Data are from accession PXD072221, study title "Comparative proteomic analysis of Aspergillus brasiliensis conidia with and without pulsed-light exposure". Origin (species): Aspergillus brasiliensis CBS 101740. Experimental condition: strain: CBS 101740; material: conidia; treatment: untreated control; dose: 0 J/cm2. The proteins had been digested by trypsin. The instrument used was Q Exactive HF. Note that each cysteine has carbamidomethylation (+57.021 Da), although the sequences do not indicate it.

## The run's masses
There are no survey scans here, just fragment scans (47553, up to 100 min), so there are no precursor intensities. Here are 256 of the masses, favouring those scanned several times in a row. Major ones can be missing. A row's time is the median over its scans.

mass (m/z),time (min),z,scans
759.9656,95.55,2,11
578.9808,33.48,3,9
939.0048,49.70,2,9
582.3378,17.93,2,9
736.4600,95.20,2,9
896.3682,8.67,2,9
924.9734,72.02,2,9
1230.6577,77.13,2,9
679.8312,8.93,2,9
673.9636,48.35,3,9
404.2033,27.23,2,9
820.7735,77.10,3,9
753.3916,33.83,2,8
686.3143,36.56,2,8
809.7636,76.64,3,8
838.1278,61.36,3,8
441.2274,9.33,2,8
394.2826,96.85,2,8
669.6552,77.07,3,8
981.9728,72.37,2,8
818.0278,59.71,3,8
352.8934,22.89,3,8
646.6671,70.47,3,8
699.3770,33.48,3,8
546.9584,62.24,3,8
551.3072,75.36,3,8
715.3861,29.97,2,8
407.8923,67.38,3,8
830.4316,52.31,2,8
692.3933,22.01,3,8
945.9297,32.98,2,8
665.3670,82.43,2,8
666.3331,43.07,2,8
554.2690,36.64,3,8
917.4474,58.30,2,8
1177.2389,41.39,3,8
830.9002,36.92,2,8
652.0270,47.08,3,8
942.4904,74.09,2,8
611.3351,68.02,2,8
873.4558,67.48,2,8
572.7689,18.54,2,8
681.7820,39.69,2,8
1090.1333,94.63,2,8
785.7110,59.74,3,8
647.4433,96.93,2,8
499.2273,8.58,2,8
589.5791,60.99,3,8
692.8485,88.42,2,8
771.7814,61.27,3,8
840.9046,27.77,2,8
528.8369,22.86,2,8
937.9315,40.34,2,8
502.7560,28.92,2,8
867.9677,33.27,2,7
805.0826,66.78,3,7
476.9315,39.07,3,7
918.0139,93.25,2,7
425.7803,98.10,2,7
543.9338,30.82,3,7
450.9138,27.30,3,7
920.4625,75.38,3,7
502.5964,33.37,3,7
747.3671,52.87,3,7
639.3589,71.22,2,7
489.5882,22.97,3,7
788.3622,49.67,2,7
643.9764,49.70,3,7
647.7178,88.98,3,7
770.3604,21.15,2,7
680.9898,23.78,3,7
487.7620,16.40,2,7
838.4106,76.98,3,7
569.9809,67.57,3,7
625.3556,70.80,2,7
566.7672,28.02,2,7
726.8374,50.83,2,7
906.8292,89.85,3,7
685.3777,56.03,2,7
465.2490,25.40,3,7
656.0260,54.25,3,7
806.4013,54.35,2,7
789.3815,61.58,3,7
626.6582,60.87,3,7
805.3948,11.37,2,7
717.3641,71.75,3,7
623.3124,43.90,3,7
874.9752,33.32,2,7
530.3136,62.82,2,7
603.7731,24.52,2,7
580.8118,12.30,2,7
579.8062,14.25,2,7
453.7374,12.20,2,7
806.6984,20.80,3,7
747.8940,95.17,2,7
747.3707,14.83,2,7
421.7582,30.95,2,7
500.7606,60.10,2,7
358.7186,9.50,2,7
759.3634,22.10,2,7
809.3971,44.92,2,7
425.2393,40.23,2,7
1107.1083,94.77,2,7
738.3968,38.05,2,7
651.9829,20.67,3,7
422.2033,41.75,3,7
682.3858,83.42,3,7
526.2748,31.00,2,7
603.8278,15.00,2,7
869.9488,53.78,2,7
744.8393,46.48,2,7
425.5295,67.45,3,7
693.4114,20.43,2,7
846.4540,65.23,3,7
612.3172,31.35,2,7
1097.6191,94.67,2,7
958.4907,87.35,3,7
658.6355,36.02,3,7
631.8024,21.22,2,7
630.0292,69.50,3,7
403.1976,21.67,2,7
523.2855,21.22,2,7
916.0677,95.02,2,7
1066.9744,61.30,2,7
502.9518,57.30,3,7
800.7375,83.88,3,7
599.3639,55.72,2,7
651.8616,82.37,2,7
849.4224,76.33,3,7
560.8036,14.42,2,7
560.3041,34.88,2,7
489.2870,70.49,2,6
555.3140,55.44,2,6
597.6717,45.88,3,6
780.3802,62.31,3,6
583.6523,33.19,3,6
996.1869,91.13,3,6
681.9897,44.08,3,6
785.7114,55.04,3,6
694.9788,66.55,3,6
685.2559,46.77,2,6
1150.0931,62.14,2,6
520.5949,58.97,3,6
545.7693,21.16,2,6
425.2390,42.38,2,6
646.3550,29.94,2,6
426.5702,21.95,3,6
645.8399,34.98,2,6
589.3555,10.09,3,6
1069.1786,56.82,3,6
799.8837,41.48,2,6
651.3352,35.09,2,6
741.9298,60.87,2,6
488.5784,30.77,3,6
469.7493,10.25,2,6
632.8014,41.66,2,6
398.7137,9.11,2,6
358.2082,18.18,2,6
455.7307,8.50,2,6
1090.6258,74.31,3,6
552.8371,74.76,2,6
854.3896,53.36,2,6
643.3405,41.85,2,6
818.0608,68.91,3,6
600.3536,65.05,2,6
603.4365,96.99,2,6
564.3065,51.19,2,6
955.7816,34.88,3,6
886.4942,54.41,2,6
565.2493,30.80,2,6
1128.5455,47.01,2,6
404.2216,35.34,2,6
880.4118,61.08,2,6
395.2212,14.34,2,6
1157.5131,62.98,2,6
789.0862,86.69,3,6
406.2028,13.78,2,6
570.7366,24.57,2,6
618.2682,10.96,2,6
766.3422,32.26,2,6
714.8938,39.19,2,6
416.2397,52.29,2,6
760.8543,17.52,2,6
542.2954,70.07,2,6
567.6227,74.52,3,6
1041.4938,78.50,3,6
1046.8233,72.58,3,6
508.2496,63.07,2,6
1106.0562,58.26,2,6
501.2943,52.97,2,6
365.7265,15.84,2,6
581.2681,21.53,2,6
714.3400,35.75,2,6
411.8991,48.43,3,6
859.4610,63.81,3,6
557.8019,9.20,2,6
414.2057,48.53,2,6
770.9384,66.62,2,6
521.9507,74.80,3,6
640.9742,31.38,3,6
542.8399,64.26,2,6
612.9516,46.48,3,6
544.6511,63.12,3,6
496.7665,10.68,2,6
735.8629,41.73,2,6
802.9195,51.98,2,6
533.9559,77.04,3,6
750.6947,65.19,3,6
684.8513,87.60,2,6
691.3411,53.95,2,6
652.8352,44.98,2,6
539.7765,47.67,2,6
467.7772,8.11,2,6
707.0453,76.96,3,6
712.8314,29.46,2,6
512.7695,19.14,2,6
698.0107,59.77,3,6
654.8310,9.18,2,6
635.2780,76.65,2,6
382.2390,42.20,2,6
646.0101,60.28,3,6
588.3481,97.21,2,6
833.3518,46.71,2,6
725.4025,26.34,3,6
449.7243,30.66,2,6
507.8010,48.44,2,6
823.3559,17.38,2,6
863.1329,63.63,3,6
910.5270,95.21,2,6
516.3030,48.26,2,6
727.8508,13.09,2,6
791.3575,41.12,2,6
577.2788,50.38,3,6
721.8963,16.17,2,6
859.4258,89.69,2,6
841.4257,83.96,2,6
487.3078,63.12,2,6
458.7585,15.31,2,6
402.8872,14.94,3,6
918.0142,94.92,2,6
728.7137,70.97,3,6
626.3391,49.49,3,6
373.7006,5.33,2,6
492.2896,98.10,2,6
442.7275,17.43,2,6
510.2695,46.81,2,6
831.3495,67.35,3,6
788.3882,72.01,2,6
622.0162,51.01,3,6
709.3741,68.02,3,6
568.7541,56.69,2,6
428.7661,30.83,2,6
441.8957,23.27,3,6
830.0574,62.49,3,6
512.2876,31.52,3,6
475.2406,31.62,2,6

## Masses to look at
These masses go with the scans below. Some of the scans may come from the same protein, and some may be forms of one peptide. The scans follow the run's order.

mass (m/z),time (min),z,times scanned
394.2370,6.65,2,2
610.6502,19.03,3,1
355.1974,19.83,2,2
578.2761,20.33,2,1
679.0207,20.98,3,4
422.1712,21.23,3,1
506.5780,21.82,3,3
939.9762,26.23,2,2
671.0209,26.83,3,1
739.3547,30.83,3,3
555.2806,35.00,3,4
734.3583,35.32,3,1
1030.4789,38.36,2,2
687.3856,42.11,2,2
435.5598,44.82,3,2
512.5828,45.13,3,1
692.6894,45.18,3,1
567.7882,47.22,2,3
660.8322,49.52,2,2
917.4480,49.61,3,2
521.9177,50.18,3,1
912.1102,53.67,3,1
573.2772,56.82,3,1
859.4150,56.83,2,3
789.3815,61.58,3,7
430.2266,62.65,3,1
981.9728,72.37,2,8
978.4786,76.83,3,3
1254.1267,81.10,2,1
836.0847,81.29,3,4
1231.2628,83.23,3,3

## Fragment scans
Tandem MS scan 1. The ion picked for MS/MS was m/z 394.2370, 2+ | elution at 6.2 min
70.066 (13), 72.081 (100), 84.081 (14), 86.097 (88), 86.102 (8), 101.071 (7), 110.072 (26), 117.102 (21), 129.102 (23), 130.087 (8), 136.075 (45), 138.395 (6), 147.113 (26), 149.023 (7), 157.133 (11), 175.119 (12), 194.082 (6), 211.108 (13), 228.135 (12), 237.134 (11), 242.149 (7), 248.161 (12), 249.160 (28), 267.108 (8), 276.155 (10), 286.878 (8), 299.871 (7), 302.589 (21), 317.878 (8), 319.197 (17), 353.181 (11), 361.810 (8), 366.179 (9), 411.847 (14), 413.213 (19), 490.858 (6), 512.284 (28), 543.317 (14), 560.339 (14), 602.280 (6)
Putative peptide: VQQIATK - 65% / something unlisted - 35%
Source protein: Nephrocystin 3-like N-terminal domain-containing protein (ASPBRDRAFT_162737, A0A1L9U5M6), if the peptide is right
Interpreted peaks: immonium V (72.081), immonium K-17 (84.081), immonium L/I (86.097), immonium Q (101.071), y1-18 (129.102), y1-17 (130.087), y1 (147.113), b2-17 (211.108), b2 (228.135), int QI (242.149), y2 (248.161), y3 (319.197), y5-17 (543.317), y5 (560.339)

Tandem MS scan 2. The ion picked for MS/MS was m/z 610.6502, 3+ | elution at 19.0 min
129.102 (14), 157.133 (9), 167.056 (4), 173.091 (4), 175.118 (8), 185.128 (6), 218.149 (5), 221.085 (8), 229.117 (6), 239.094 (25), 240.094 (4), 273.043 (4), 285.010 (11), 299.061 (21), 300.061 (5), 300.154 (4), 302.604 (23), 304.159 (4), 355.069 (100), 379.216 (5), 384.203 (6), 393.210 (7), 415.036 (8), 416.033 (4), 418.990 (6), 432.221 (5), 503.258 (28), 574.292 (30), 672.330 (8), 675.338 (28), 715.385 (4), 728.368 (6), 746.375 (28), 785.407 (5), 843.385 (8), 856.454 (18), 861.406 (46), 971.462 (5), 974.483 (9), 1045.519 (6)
Putative peptide: LAKEGQSAAIDATAAQER - 99%
Source protein: Nephrocystin 3-like N-terminal domain-containing protein (ASPBRDRAFT_162737, A0A1L9U5M6)
Interpreted peaks: a2 (157.133), int AT (173.091), y1 (175.118), b2 (185.128), int ID (229.117), int AID (300.154), y2 (304.159), b8-18(2+) (384.203), b8(2+) (393.210), y3 (432.221), y4 (503.258), y5 (574.292), y6 (675.338), y7-18 (728.368), y7 (746.375), b8 (785.407), y8-18 (843.385), b9 (856.454), y8 (861.406), y9 (974.483), y10 (1045.519)

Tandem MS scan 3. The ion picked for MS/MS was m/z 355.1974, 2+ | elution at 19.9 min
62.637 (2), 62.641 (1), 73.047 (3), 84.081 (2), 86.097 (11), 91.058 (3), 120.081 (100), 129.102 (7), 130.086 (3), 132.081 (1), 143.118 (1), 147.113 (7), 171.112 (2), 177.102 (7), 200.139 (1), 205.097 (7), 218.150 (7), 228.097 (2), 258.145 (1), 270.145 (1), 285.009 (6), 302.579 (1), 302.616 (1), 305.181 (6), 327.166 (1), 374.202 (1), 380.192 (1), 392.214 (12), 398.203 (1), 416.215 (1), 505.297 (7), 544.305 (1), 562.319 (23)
Putative peptide: FGLSSAK - 99%
Source protein: Nephrocystin 3-like N-terminal domain-containing protein (ASPBRDRAFT_162737, A0A1L9U5M6)
Interpreted peaks: immonium K-17 (84.081), immonium L/I (86.097), immonium F (120.081), y1-18 (129.102), y1-17 (130.086), int GL-28 (143.118), y1 (147.113), int GL (171.112), a2 (177.102), y2-18 (200.139), b2 (205.097), y2 (218.150), int GLS (258.145), y3 (305.181), y4-18 (374.202), y4 (392.214), y5 (505.297), y6-18 (544.305), y6 (562.319)

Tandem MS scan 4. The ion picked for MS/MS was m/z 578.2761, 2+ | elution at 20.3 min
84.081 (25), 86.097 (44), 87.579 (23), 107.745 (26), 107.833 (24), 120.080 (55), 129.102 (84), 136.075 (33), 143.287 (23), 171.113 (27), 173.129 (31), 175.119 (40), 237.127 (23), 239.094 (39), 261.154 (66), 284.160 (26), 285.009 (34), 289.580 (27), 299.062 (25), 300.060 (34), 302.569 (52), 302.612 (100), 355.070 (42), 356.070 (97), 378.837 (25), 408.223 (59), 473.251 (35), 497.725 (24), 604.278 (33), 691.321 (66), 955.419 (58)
Putative peptide: VTTYSMSPNR - 99%
Source protein: Cytochrome b-c1 complex subunit 8 (ASPBRDRAFT_41253, A0A1L9UPB2)
Interpreted peaks: immonium Y (136.075), a2 (173.129), y1 (175.119), b3-18 (284.160), y4 (473.251), y5 (604.278), y6 (691.321), y8 (955.419)

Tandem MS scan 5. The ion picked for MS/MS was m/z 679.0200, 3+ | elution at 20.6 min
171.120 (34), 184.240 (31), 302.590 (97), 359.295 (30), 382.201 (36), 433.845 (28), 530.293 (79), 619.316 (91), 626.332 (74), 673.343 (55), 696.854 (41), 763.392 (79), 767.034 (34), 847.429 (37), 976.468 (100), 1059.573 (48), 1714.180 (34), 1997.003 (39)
Putative peptide: RFSLDVEEPAKHSNHLR - 90%
Source protein: Nephrocystin 3-like N-terminal domain-containing protein (ASPBRDRAFT_162737, A0A1L9U5M6)
Interpreted peaks: y6(2+) (382.201), y9(2+) (530.293), b5 (619.316), y5 (626.332), prec-17(3+) (673.343), b12-17(2+) (696.854), y6 (763.392), b7 (847.429), b8 (976.468), y9 (1059.573)

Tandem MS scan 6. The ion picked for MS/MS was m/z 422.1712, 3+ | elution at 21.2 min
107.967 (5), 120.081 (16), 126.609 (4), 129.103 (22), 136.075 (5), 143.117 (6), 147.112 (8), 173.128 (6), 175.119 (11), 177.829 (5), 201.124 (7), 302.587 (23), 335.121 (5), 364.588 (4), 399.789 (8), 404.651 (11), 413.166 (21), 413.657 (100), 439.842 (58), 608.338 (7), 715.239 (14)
Putative peptide: unidentified

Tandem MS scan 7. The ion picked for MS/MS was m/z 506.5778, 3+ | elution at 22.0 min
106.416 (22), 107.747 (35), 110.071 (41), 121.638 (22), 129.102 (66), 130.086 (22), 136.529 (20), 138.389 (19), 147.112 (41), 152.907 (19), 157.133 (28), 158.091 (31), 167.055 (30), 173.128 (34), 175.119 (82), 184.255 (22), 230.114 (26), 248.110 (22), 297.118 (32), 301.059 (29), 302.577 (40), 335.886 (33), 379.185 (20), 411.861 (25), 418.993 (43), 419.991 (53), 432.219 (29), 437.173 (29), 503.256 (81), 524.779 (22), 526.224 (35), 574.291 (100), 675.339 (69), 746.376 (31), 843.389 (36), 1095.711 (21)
Compared with scan 2, the neutral mass is about 312.22 Da lighter. Recurring here: scan 2's y1, y3, y4, y5, y6 and y7.
Putative peptide: EGQSAAIDATAAQER - 90%
Source protein: Nephrocystin 3-like N-terminal domain-containing protein (ASPBRDRAFT_162737, A0A1L9U5M6)
Interpreted peaks: y1-17 (158.091), y1 (175.119), int SAA (230.114), b3-18 (297.118), y3 (432.219), y4 (503.256), b6-18 (526.224), y5 (574.291), y6 (675.339), y7 (746.376), b9 (843.389)

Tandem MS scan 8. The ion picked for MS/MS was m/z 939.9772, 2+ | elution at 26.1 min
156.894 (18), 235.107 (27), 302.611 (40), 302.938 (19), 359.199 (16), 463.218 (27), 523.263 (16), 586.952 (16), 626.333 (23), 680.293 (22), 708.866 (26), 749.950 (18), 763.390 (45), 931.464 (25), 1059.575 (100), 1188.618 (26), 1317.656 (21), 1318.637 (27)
Against scan 5, the neutral mass is about 156.10 Da lighter. Recurring here: that scan's y5, y6 and y9. Shifted by that mass: that scan's b5 to 463.218 (b4 here).
Putative peptide: FSLDVEEPAKHSNHLR - 90%
Source protein: Nephrocystin 3-like N-terminal domain-containing protein (ASPBRDRAFT_162737, A0A1L9U5M6)
Interpreted peaks: b2 (235.107), b4 (463.218), y5 (626.333), y12(2+) (708.866), y6 (763.390), prec-17(2+) (931.464), y9 (1059.575), y10 (1188.618), y11 (1317.656)

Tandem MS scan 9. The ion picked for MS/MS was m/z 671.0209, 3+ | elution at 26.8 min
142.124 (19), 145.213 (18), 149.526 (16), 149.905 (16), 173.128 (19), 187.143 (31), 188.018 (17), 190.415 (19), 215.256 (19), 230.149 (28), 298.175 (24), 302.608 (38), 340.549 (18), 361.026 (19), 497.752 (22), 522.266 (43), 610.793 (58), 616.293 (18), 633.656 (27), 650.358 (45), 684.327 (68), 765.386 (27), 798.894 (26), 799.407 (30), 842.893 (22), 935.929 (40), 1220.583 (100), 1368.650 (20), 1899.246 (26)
Putative peptide: LTTVTKFPETQN(deam)KPYSR - 90%
Source protein: 6-methylsalicylate decarboxylase (ASPBRDRAFT_119215, A0A1L9URW6)
Interpreted peaks: a2 (187.143), int TK (230.149), b3-18 (298.175), y8(2+) (497.752), y4 (522.266), y10(2+) (610.793), y5 (650.358), y11(2+) (684.327), y6 (765.386), y13(2+) (798.894), y10 (1220.583)

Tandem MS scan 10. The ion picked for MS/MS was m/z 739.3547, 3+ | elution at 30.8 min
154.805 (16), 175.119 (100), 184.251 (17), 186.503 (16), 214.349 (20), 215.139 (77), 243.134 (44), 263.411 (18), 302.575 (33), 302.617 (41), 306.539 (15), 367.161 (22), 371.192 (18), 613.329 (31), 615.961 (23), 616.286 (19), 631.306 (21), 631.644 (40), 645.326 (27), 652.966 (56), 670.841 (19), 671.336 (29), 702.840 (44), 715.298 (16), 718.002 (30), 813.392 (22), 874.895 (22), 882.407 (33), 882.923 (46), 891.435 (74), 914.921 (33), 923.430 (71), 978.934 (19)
Putative peptide: LEQPSAADDSVGM(ox)WERPRR - 90%
Source protein: Nephrocystin 3-like N-terminal domain-containing protein (ASPBRDRAFT_162737, A0A1L9U5M6)
Interpreted peaks: y1 (175.119), a2 (215.139), b2 (243.134), b3 (371.192), y10-64(2+) (613.329), y16(3+) (615.961), y10(2+) (645.326), y11-64(2+) (670.841), y11(2+) (702.840), y15(2+) (874.895), y16-64(2+) (891.435), y16-17(2+) (914.921), y16(2+) (923.430), y17-17(2+) (978.934)

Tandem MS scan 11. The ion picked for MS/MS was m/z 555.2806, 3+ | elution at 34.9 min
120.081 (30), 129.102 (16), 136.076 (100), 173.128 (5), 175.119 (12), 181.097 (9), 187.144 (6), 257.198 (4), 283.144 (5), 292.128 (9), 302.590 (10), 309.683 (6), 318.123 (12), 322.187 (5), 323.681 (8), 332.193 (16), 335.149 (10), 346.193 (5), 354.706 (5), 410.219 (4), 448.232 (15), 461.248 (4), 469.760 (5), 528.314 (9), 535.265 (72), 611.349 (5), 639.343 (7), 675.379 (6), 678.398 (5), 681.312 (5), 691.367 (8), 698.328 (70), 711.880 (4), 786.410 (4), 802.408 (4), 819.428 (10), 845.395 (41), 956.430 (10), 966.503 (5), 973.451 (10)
Putative peptide: KKDGVYQFYSLCR - 99%
Source protein: Nephrocystin 3-like N-terminal domain-containing protein (ASPBRDRAFT_162737, A0A1L9U5M6)
Interpreted peaks: immonium F (120.081), b2(2+) (129.102), immonium Y (136.076), y1 (175.119), b2 (257.198), int YQ (292.128), y2-17 (318.123), y2 (335.149), b6(2+) (346.193), b7(2+) (410.219), y3 (448.232), b5 (528.314), y4 (535.265), b6 (691.367), y5 (698.328), b7-17 (802.408), b7 (819.428), y6 (845.395), y7-17 (956.430), b8 (966.503), y7 (973.451)

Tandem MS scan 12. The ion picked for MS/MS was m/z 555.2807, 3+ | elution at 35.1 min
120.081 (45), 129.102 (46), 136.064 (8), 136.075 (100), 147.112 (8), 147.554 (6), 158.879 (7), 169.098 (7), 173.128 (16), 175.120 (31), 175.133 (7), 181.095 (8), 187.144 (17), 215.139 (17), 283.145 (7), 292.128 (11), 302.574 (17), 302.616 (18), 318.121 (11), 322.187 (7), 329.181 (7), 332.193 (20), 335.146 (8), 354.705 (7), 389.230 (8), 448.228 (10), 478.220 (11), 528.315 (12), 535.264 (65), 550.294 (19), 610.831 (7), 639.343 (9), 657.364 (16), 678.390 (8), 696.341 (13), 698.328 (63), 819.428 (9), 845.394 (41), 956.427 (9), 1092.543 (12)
Same precursor as scan 11 and at about the same time. Recurring here: scan 11's b5, b7, y1, y2, y3, y4, y5 and y6.
Putative peptide: KKDGVYQFYSLCR - 99%
Source protein: Nephrocystin 3-like N-terminal domain-containing protein (ASPBRDRAFT_162737, A0A1L9U5M6)
Interpreted peaks: immonium F (120.081), b2(2+) (129.102), immonium Y (136.075), y1 (175.120), int YQ (292.128), y2-17 (318.121), y2 (335.146), y3 (448.228), y7-18(2+) (478.220), b5 (528.315), y4 (535.264), y5 (698.328), b7 (819.428), y6 (845.394), y7-17 (956.427)

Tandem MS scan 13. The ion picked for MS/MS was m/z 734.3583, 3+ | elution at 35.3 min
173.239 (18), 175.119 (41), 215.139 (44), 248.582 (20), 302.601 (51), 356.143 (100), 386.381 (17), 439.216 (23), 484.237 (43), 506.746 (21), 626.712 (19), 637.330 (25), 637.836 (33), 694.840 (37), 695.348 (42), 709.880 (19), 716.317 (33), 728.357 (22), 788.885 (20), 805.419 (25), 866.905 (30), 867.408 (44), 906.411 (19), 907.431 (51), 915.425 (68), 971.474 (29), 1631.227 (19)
Putative peptide: LEQPSAADDSVGMWERPRR as its M+1 isotope - 90%
Source protein: Nephrocystin 3-like N-terminal domain-containing protein (ASPBRDRAFT_162737, A0A1L9U5M6)
Interpreted peaks: y1 (175.119), a2 (215.139), y10(2+) (637.330), y10(2+) 13C (637.836), y11(2+) (694.840), prec-17(3+) (728.357), y15(2+) (866.905), y15(2+) 13C (867.408), y16-18(2+) (906.411), y16(2+) (915.425)

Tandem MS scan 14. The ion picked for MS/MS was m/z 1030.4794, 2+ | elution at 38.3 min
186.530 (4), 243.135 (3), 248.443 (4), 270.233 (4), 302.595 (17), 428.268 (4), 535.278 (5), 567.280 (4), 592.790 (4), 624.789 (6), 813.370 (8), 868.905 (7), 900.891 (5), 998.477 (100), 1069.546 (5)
Relative to scan 10, the neutral mass is about 156.10 Da lighter. Recurring here: that scan's b2. Moved by the same mass, divided by the ion's charge: that scan's y10(2+) to 567.280 (y9(2+) here), y11(2+) to 624.789 (y10(2+) here).
Putative peptide: LEQPSAADDSVGM(ox)WERPR - 60% / something unlisted - 40%
Source protein: Nephrocystin 3-like N-terminal domain-containing protein (ASPBRDRAFT_162737, A0A1L9U5M6), if the peptide is right
Interpreted peaks: b2 (243.135), y3 (428.268), y9-64(2+) (535.278), y9(2+) (567.280), y10-64(2+) (592.790), y10(2+) (624.789), y16-17(2+) (900.891), prec-64(2+) (998.477)

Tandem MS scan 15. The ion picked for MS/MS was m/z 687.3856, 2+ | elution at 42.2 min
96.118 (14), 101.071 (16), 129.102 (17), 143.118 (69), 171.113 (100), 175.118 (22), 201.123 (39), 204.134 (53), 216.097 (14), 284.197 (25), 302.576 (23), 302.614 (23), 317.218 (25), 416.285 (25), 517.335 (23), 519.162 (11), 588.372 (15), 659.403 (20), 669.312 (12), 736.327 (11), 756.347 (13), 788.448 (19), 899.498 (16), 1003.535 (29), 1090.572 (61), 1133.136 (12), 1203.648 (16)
Putative peptide: AVISSQEAATVIGK - 99%
Source protein: K Homology domain-containing protein (ASPBRDRAFT_142001, A0A1L9V1K4)
Interpreted peaks: immonium Q (101.071), y1-18 (129.102), a2 (143.118), b2 (171.113), int IS (201.123), y2 (204.134), int SQ (216.097), b3 (284.197), y3 (317.218), y4 (416.285), y5 (517.335), y6 (588.372), y7 (659.403), y8 (788.448), y9-17 (899.498), y10 (1003.535), y11 (1090.572), y12 (1203.648)

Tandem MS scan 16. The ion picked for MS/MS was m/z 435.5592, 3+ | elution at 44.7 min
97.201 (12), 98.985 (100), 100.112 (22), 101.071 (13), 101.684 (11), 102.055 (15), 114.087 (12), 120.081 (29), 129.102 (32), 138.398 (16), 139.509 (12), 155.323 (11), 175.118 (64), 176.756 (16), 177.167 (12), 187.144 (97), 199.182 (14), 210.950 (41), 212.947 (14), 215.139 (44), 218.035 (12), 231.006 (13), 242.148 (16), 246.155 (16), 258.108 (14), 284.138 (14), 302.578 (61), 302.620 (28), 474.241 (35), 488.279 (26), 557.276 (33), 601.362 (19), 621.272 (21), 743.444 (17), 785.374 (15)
Putative peptide: TLLQEVM(ox)NNAR - 99%
Source protein: Nephrocystin 3-like N-terminal domain-containing protein (ASPBRDRAFT_162737, A0A1L9U5M6)
Interpreted peaks: immonium Q (101.071), immonium E (102.055), y1 (175.118), a2 (187.144), b2 (215.139), y2 (246.155), y4 (474.241), y5-64 (557.276), y5 (621.272)

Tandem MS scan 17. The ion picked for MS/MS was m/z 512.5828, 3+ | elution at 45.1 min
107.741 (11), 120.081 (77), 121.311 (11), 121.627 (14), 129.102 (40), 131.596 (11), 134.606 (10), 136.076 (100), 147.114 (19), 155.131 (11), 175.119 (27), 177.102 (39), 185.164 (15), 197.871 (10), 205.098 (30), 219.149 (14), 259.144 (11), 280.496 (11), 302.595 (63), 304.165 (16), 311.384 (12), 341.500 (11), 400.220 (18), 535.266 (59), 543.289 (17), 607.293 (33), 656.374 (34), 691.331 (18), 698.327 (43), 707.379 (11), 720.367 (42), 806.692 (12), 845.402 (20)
Against scan 11, the neutral mass is about 128.09 Da lighter. The peaks in common include that scan's y1, y4, y5 and y6. Moved by the same mass: that scan's b5 to 400.220 (b4 here), b7 to 691.331 (b6 here).
Putative peptide: KDGVYQFYSLCR - 90%
Source protein: Nephrocystin 3-like N-terminal domain-containing protein (ASPBRDRAFT_162737, A0A1L9U5M6)
Interpreted peaks: immonium F (120.081), immonium Y (136.076), y1 (175.119), b4 (400.220), y4 (535.266), b6 (691.331), y5 (698.327), y6 (845.402)

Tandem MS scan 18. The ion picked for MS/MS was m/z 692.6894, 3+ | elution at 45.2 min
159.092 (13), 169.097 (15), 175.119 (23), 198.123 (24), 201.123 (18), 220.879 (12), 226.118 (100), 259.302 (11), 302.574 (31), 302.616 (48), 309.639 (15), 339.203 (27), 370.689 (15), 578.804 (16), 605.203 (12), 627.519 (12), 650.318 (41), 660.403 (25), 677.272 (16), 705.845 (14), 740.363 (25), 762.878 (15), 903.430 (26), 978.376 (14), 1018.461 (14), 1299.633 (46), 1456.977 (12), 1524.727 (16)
Putative peptide: VNPQLPQPAIDYPHETTR - 90%
Source protein: 6-methylsalicylate decarboxylase (ASPBRDRAFT_119215, A0A1L9URW6)
Interpreted peaks: y1 (175.119), int PQL (339.203), y6(2+) (370.689), y11(2+) (650.318), y12-17(2+) (705.845), y6 (740.363), y13(2+) (762.878), y7 (903.430), y8 (1018.461), y11 (1299.633), y13 (1524.727)

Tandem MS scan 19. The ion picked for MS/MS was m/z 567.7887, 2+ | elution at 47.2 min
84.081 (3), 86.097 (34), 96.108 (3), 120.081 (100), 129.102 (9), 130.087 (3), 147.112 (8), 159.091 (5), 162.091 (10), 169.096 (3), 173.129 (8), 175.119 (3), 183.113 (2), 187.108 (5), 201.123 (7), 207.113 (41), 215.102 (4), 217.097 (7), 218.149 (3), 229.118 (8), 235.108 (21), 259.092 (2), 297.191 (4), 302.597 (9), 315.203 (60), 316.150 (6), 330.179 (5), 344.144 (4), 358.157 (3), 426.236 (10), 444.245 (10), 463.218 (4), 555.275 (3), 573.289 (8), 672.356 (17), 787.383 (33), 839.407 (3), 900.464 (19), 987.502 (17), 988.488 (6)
Against scan 8, this peptide measures about 744.38 Da lighter. Shared peaks include scan 8's b2 and b4. Moved by the same mass: scan 8's y9 to 315.203 (y3 here), y10 to 444.245 (y4 here), y11 to 573.289 (y5 here).
Putative peptide: FSLDVEEPAK - 99%
Source protein: Nephrocystin 3-like N-terminal domain-containing protein (ASPBRDRAFT_162737, A0A1L9U5M6)
Interpreted peaks: immonium K-17 (84.081), immonium L/I (86.097), immonium F (120.081), y1-18 (129.102), y1-17 (130.087), y1 (147.112), int PA (169.096), int DV-28 (187.108), y2-17 (201.123), a2 (207.113), int DV (215.102), b2-18 (217.097), y2 (218.149), int LD (229.118), b2 (235.108), int EE (259.092), y3-18 (297.191), y3 (315.203), int SLD (316.150), b3-18 (330.179), int DVE (344.144), y4-18 (426.236), y4 (444.245), b4 (463.218), y5-18 (555.275), y5 (573.289), y6 (672.356), y7 (787.383), y8 (900.464), y9 (987.502)

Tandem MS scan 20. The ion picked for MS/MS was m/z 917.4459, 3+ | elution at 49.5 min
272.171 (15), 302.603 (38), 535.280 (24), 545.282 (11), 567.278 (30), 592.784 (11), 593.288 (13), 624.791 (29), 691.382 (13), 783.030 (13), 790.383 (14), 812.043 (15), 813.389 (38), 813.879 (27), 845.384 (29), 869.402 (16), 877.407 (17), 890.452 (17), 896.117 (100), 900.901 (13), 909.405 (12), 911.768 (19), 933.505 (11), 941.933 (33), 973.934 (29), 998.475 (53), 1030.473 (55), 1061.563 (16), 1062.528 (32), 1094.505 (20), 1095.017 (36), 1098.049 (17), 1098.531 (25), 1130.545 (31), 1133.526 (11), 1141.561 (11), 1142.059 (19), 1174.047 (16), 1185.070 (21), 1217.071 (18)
Putative peptide: FGLSSAKLEQPSAADDSVGM(ox)WERPR - 90%
Source protein: Nephrocystin 3-like N-terminal domain-containing protein (ASPBRDRAFT_162737, A0A1L9U5M6)
Interpreted peaks: y2 (272.171), y9-64(2+) (535.280), y9(2+) (567.278), y10(2+) (624.791), b7 (691.382), y15-64(2+) (813.389), y15(2+) (845.384), y16-17(2+) (900.901), y16(2+) (909.405), prec-17(3+) (911.768), b9 (933.505), y17-64(2+) (941.933), y17(2+) (973.934), y18-64(2+) (998.475), y18(2+) (1030.473), b10 (1061.563), y19-64(2+) (1062.528), y19(2+) (1094.505), y22-64(2+) (1185.070), y22(2+) (1217.071)

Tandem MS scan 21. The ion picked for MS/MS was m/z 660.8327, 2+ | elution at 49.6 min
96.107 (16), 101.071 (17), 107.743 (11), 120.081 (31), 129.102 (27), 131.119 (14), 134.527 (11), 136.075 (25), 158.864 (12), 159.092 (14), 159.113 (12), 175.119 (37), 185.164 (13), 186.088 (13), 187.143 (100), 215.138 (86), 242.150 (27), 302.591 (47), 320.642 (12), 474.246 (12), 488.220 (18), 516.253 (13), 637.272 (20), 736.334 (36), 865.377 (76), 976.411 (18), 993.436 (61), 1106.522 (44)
Relative to scan 16, this peptide measures about 16.00 Da heavier. The peaks in common include that scan's b2, y1 and y4. Shifted by that mass: scan 16's y5 to 637.272.
Putative peptide: TLLQEVM(diox)NNAR - 90%
Source protein: Nephrocystin 3-like N-terminal domain-containing protein (ASPBRDRAFT_162737, A0A1L9U5M6)
Interpreted peaks: immonium Q (101.071), y1 (175.119), int NA (186.088), a2 (187.143), b2 (215.138), int LQ (242.150), y4 (474.246), y8-18(2+) (488.220), y5 (637.272), y6 (736.334), y7 (865.377), y8-17 (976.411), y8 (993.436), y9 (1106.522)

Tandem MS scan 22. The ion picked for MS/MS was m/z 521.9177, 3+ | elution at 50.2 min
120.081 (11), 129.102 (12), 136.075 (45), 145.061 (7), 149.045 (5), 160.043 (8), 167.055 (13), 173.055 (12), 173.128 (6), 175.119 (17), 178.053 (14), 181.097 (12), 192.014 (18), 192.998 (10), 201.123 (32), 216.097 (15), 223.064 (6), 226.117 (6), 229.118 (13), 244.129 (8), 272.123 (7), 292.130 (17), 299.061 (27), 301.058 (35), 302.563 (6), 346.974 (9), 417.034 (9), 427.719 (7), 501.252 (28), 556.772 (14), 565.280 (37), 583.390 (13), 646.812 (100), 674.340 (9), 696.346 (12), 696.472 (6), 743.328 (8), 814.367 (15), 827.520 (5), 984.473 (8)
Putative peptide: DGVYQFYSLCRR - 99%
Source protein: Nephrocystin 3-like N-terminal domain-containing protein (ASPBRDRAFT_162737, A0A1L9U5M6)
Interpreted peaks: immonium F (120.081), immonium Y (136.075), a2 (145.061), b2 (173.055), int SL-28 (173.128), y1 (175.119), int SL (201.123), a3 (244.129), b3 (272.123), int YQ (292.130), y6(2+) (427.719), y7(2+) (501.252), y8-17(2+) (556.772), y8(2+) (565.280), y9(2+) (646.812), y5-17 (674.340), y10(2+) (696.346), y7-17 (984.473)

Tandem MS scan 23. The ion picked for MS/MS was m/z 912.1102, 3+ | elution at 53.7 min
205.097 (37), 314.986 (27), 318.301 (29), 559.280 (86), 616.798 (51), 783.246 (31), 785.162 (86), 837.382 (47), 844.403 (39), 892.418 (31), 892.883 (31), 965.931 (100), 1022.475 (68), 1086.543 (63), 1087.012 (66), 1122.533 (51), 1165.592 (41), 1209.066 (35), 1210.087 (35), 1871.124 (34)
Relative to scan 20, the neutral mass is about 16.01 Da lighter. Moved by the same mass, divided by the ion's charge: scan 20's y9(2+) to 559.280, y10(2+) to 616.798, y15(2+) to 837.382, y17(2+) to 965.931, y18(2+) to 1022.475.
Putative peptide: FGLSSAKLEQPSAADDSVGMWERPR - 90%
Source protein: Nephrocystin 3-like N-terminal domain-containing protein (ASPBRDRAFT_162737, A0A1L9U5M6)
Interpreted peaks: b2 (205.097), y9(2+) (559.280), y10(2+) (616.798), y15(2+) (837.382), b17-17(2+) (844.403), y16-18(2+) (892.418), y16-17(2+) (892.883), y17(2+) (965.931), y18(2+) (1022.475), y19(2+) (1086.543), y22(2+) (1209.066)

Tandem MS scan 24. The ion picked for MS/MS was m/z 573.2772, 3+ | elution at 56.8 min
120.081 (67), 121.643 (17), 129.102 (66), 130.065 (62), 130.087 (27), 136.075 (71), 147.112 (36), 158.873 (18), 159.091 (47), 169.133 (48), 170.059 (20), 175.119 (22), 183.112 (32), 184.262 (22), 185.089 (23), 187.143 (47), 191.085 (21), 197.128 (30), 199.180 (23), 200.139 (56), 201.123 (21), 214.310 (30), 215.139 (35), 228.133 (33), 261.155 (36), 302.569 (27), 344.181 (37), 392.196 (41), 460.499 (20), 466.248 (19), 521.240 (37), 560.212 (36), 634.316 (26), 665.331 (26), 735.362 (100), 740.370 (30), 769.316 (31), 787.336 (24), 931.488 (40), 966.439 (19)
Putative peptide: QVWGNSDPVTLEMNK - 99%
Source protein: Nephrocystin 3-like N-terminal domain-containing protein (ASPBRDRAFT_162737, A0A1L9U5M6)
Interpreted peaks: y1-18 (129.102), y1-17 (130.087), y1 (147.112), immonium W (159.091), int PV-28 (169.133), int VT-18 (183.112), int TL-28 (187.143), int PV (197.128), a2 (200.139), int VT (201.123), int TL (215.139), b2 (228.133), y2 (261.155), int TLE (344.181), y3 (392.196), y8(2+) (466.248), y4 (521.240), y5 (634.316), y6 (735.362), b7-18 (769.316), b7 (787.336), y8 (931.488), b9-17 (966.439)

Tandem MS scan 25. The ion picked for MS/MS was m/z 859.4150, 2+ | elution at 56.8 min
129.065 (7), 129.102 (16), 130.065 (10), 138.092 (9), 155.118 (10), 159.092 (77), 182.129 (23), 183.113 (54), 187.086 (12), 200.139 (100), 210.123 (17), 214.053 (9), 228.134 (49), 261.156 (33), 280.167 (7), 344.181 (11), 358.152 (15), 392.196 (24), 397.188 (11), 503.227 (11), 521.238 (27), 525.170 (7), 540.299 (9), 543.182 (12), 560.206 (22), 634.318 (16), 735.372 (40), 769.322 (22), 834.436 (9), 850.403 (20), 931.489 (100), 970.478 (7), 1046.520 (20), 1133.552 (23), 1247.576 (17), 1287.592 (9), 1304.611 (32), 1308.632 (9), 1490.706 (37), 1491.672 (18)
The same neutral mass as scan 24, at another charge and at about the same time. Recurring here: that scan's b2, y2, y3, y4, y5, y6 and y8.
Putative peptide: QVWGNSDPVTLEMNK - 99%
Source protein: Nephrocystin 3-like N-terminal domain-containing protein (ASPBRDRAFT_162737, A0A1L9U5M6)
Interpreted peaks: y1-18 (129.102), immonium W (159.092), a2 (200.139), b2-18 (210.123), b2 (228.134), y2 (261.156), int TLE (344.181), int WGN (358.152), y3 (392.196), b3-17 (397.188), y4-18 (503.227), y4 (521.238), int PVTLE (540.299), y5 (634.318), y6 (735.372), b7-18 (769.322), y7 (834.436), prec-18(2+) (850.403), y8 (931.489), y9 (1046.520), y10 (1133.552), y11 (1247.576), y12-17 (1287.592), y12 (1304.611), b12-18 (1308.632), y13 (1490.706)

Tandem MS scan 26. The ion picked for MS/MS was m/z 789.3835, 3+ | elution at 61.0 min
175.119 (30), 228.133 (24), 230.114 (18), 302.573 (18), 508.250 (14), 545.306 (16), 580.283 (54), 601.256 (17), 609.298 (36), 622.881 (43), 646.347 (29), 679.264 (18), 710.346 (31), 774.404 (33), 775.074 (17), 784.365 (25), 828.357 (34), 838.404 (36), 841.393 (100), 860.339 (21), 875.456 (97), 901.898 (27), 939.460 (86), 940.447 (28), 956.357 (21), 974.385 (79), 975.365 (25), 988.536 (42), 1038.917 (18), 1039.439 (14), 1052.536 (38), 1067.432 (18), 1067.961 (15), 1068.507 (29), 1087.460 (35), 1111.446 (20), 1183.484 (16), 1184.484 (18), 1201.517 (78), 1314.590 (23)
Putative peptide: ESLHDDYNLNIITQTTSM(ox)VR - 99%
Source protein: Nephrocystin 3-like N-terminal domain-containing protein (ASPBRDRAFT_162737, A0A1L9U5M6)
Interpreted peaks: y1 (175.119), int NL (228.133), int TQ (230.114), y4 (508.250), b10(2+) (601.256), y5 (609.298), y6-64 (646.347), b6-18 (679.264), y6 (710.346), y7-64 (774.404), y7 (838.404), b7 (860.339), y8-64 (875.456), y8 (939.460), b8-18 (956.357), b8 (974.385), y9-64 (988.536), y9 (1052.536), b9 (1087.460), b10-18 (1183.484), b10-17 (1184.484), b10 (1201.517), b11 (1314.590)

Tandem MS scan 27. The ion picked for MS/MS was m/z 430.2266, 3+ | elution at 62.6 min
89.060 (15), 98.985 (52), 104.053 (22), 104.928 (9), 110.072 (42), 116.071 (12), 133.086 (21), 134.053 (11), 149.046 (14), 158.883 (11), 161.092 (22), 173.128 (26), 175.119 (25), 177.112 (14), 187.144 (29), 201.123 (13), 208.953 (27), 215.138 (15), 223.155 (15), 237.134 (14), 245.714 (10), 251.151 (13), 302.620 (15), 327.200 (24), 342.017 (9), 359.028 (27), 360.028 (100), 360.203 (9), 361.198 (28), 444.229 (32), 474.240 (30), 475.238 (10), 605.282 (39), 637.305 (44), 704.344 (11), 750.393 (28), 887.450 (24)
Compared with scan 16, this peptide measures about 16.00 Da lighter. The peaks in common include scan 16's b2, y1 and y4. Moved by the same mass: that scan's y5 to 605.282.
Putative peptide: TLLQEVMNNAR - 99%
Source protein: Nephrocystin 3-like N-terminal domain-containing protein (ASPBRDRAFT_162737, A0A1L9U5M6)
Interpreted peaks: immonium M (104.053), y1 (175.119), a2 (187.144), b2 (215.138), y3 (360.203), y4 (474.240), y5 (605.282), y6 (704.344)

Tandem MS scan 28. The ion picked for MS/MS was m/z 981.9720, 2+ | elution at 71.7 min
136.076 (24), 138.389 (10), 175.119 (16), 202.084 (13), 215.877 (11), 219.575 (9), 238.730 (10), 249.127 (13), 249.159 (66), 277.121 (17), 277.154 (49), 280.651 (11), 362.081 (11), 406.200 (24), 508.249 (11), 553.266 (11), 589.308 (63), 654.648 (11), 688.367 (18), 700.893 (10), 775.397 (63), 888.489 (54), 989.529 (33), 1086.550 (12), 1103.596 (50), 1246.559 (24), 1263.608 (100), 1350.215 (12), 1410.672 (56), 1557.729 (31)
Putative peptide: LYEFFCNTLSVSQQAR - 99%
Source protein: Nephrocystin 3-like N-terminal domain-containing protein (ASPBRDRAFT_162737, A0A1L9U5M6)
Interpreted peaks: immonium Y (136.076), y1 (175.119), a2 (249.159), b2 (277.154), b3 (406.200), b4 (553.266), y5 (589.308), y6 (688.367), y7 (775.397), y8 (888.489), y9 (989.529), y10-17 (1086.550), y10 (1103.596), y11 (1263.608), y12 (1410.672), y13 (1557.729)

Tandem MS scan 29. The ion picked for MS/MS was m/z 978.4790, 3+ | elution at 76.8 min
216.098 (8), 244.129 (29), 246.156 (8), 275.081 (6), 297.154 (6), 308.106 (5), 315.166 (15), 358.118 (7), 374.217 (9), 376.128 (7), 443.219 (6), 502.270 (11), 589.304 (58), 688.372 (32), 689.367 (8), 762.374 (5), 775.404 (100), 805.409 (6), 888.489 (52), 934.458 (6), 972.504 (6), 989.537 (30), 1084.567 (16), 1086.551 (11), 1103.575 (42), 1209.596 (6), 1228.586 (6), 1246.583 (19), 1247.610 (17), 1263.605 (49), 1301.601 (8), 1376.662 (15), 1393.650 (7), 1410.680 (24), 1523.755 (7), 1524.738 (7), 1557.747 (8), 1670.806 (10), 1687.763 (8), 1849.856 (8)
Compared with scan 28, this peptide measures about 970.49 Da heavier. Shared peaks include scan 28's y6, y7, y8, y9, y10, y11, y12 and y13. Moved by the same mass: scan 28's b3 to 1376.662 (b13 here), b4 to 1523.755 (b14 here).
Putative peptide: TAAAQGTQNKLYEFFCNTLSVSQQAR - 99%
Source protein: Nephrocystin 3-like N-terminal domain-containing protein (ASPBRDRAFT_162737, A0A1L9U5M6)
Interpreted peaks: int NT (216.098), b3 (244.129), y2 (246.156), int CN (275.081), b4-18 (297.154), int FC (308.106), b4 (315.166), int CNT-18 (358.118), y3 (374.217), int CNT (376.128), b5 (443.219), y4 (502.270), y5 (589.304), y6 (688.372), b14(2+) (762.374), y7 (775.404), y8 (888.489), y9-17 (972.504), y9 (989.537), b11 (1084.567), y10-17 (1086.551), y10 (1103.575), y11-17 (1246.583), y11 (1263.605), y22-17(2+) (1301.601), b13 (1376.662), y12-17 (1393.650), y12 (1410.680), b14 (1523.755), y13 (1557.747), b15 (1670.806), y15 (1849.856)

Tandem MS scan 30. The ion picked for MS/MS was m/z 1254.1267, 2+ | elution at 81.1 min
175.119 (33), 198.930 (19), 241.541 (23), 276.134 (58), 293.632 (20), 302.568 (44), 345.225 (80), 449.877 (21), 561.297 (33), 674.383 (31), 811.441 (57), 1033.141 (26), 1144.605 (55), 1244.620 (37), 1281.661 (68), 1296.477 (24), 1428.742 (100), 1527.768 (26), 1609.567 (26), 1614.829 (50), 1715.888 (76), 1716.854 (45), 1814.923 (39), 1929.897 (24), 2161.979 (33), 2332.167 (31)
Putative peptide: FQEATDVTSVFHSFVHLTDGLR as its M+1 isotope - 99%
Source protein: Nephrocystin 3-like N-terminal domain-containing protein (ASPBRDRAFT_162737, A0A1L9U5M6)
Interpreted peaks: y1 (175.119), b2 (276.134), y3 (345.225), y5 (561.297), y6 (674.383), y7 (811.441), y10 (1144.605), prec-18(2+) (1244.620), y11 (1281.661), y12 (1428.742), y14 (1614.829), y15 (1715.888), y16 (1814.923), b19 (2161.979), b21 (2332.167)

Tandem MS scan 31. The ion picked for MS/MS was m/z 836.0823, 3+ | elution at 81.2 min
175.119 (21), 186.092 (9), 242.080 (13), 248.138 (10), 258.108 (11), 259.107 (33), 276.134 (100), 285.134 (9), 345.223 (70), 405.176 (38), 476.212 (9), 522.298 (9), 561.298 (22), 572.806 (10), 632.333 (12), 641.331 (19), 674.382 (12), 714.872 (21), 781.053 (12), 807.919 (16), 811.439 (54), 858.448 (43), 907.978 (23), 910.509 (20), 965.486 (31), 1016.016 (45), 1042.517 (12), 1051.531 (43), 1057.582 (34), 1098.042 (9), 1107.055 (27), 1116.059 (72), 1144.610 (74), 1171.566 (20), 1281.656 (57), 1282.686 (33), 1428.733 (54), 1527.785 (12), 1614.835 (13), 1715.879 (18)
Putative peptide: FQEATDVTSVFHSFVHLTDGLR - 99%
Source protein: Nephrocystin 3-like N-terminal domain-containing protein (ASPBRDRAFT_162737, A0A1L9U5M6)
Interpreted peaks: y1 (175.119), a2 (248.138), int QE (258.108), b2-17 (259.107), b2 (276.134), int FH (285.134), y3 (345.223), b3 (405.176), b4 (476.212), y5 (561.298), y10(2+) (572.806), y11-18(2+) (632.333), y11(2+) (641.331), y6 (674.382), y12(2+) (714.872), y14(2+) (807.919), y7 (811.439), y15(2+) (858.448), y16(2+) (907.978), y8 (910.509), y17(2+) (965.486), y18(2+) (1016.016), y19(2+) (1051.531), y9 (1057.582), y20-18(2+) (1107.055), y20(2+) (1116.059), y10 (1144.610), y21-17(2+) (1171.566), y11 (1281.656), y12 (1428.733), y14 (1614.835), y15 (1715.879)

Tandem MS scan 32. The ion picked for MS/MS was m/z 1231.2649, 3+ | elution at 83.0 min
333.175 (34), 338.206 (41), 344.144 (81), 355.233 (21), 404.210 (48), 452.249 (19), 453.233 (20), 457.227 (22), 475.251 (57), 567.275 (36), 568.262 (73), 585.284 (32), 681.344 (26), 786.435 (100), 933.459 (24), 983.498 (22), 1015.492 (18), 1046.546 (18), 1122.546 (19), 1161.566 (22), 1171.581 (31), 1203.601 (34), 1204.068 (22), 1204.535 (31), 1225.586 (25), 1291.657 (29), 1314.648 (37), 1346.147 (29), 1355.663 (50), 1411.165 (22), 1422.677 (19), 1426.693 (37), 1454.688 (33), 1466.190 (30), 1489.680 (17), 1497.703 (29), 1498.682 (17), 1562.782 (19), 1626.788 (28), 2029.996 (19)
Putative peptide: QILDDLSSEGEVYNVFQQSLAGHDLM(ox)PTLAAGEK - 90%
Source protein: Nephrocystin 3-like N-terminal domain-containing protein (ASPBRDRAFT_162737, A0A1L9U5M6)
Interpreted peaks: y3 (333.175), b3-17 (338.206), int LDD (344.144), b3 (355.233), y4 (404.210), b4-18 (452.249), b4-17 (453.233), int ILDD (457.227), y5 (475.251), b5-18 (567.275), b5-17 (568.262), b5 (585.284), b6-17 (681.344), y8 (786.435), y9 (933.459), y19-64(2+) (983.498), y19(2+) (1015.492), y10 (1046.546), y11 (1161.566), y22-64(2+) (1171.581), y22(2+) (1203.601), prec-17(3+) (1225.586), y13-64 (1291.657), y25(2+) (1346.147), y13 (1355.663), y14 (1426.693), y28(2+) (1497.703), y16 (1626.788), y19 (2029.996)

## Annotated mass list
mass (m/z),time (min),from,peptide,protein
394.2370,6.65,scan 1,VQQIATK (uncertain),"Nephrocystin 3-like N-terminal domain-containing protein (A0A1L9U5M6), if the peptide is right"
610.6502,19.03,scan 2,LAKEGQSAAIDATAAQER,Nephrocystin 3-like N-terminal domain-containing protein (A0A1L9U5M6)
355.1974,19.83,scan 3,FGLSSAK,Nephrocystin 3-like N-terminal domain-containing protein (A0A1L9U5M6)
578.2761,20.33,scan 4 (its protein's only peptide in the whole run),VTTYSMSPNR,Cytochrome b-c1 complex subunit 8 (A0A1L9UPB2) (rests on one peptide)
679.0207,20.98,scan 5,RFSLDVEEPAKHSNHLR,Nephrocystin 3-like N-terminal domain-containing protein (A0A1L9U5M6)
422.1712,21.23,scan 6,not assigned,-
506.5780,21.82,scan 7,EGQSAAIDATAAQER,Nephrocystin 3-like N-terminal domain-containing protein (A0A1L9U5M6)
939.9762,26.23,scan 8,FSLDVEEPAKHSNHLR,Nephrocystin 3-like N-terminal domain-containing protein (A0A1L9U5M6)
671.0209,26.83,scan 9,LTTVTKFPETQN(deam)KPYSR,6-methylsalicylate decarboxylase (A0A1L9URW6)
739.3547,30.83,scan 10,LEQPSAADDSVGM(ox)WERPRR,Nephrocystin 3-like N-terminal domain-containing protein (A0A1L9U5M6)
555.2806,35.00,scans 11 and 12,KKDGVYQFYSLCR,Nephrocystin 3-like N-terminal domain-containing protein (A0A1L9U5M6)
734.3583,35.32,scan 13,LEQPSAADDSVGMWERPRR as its M+1 isotope,Nephrocystin 3-like N-terminal domain-containing protein (A0A1L9U5M6)
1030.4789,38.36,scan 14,LEQPSAADDSVGM(ox)WERPR (uncertain),"Nephrocystin 3-like N-terminal domain-containing protein (A0A1L9U5M6), if the peptide is right"
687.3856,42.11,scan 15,AVISSQEAATVIGK,K Homology domain-containing protein (A0A1L9V1K4)
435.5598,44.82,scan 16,TLLQEVM(ox)NNAR,Nephrocystin 3-like N-terminal domain-containing protein (A0A1L9U5M6)
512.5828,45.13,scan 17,KDGVYQFYSLCR,Nephrocystin 3-like N-terminal domain-containing protein (A0A1L9U5M6)
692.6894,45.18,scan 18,VNPQLPQPAIDYPHETTR,6-methylsalicylate decarboxylase (A0A1L9URW6)
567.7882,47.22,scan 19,FSLDVEEPAK,Nephrocystin 3-like N-terminal domain-containing protein (A0A1L9U5M6)
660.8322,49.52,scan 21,TLLQEVM(diox)NNAR,Nephrocystin 3-like N-terminal domain-containing protein (A0A1L9U5M6)
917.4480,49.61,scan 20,FGLSSAKLEQPSAADDSVGM(ox)WERPR,Nephrocystin 3-like N-terminal domain-containing protein (A0A1L9U5M6)
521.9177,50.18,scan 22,DGVYQFYSLCRR,Nephrocystin 3-like N-terminal domain-containing protein (A0A1L9U5M6)
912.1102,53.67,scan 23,FGLSSAKLEQPSAADDSVGMWERPR,Nephrocystin 3-like N-terminal domain-containing protein (A0A1L9U5M6)
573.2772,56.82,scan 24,QVWGNSDPVTLEMNK,Nephrocystin 3-like N-terminal domain-containing protein (A0A1L9U5M6)
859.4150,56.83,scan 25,QVWGNSDPVTLEMNK,Nephrocystin 3-like N-terminal domain-containing protein (A0A1L9U5M6)
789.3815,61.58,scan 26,ESLHDDYNLNIITQTTSM(ox)VR,Nephrocystin 3-like N-terminal domain-containing protein (A0A1L9U5M6)
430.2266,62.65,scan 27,TLLQEVMNNAR,Nephrocystin 3-like N-terminal domain-containing protein (A0A1L9U5M6)
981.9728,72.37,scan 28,LYEFFCNTLSVSQQAR,Nephrocystin 3-like N-terminal domain-containing protein (A0A1L9U5M6)
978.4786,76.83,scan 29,TAAAQGTQNKLYEFFCNTLSVSQQAR,Nephrocystin 3-like N-terminal domain-containing protein (A0A1L9U5M6)
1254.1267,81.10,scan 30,FQEATDVTSVFHSFVHLTDGLR as its M+1 isotope,Nephrocystin 3-like N-terminal domain-containing protein (A0A1L9U5M6)
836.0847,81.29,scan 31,FQEATDVTSVFHSFVHLTDGLR,Nephrocystin 3-like N-terminal domain-containing protein (A0A1L9U5M6)
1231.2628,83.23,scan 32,QILDDLSSEGEVYNVFQQSLAGHDLM(ox)PTLAAGEK,Nephrocystin 3-like N-terminal domain-containing protein (A0A1L9U5M6)

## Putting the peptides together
- Scans 2, 3, 5, 7, 8, 10, 11, 12, 13, 16, 17, 19, 20, 21, 22, 23, 24, 25, 26, 27, 28, 29, 30, 31 and 32: 18 peptides of Nephrocystin 3-like N-terminal domain-containing protein (ASPBRDRAFT_162737, A0A1L9U5M6). These scans cover residues 1579-1612, 1623-1682, 1690-1711, 1749-1759, 1844-1858, 1913-1930 and 1938-1979 of its 2001 residues. Scans 1 and 14 may belong here too.
- Scans 9 and 18: 2 peptides of 6-methylsalicylate decarboxylase (ASPBRDRAFT_119215, A0A1L9URW6). These scans cover residues 167-184 and 219-235 of its 318 residues.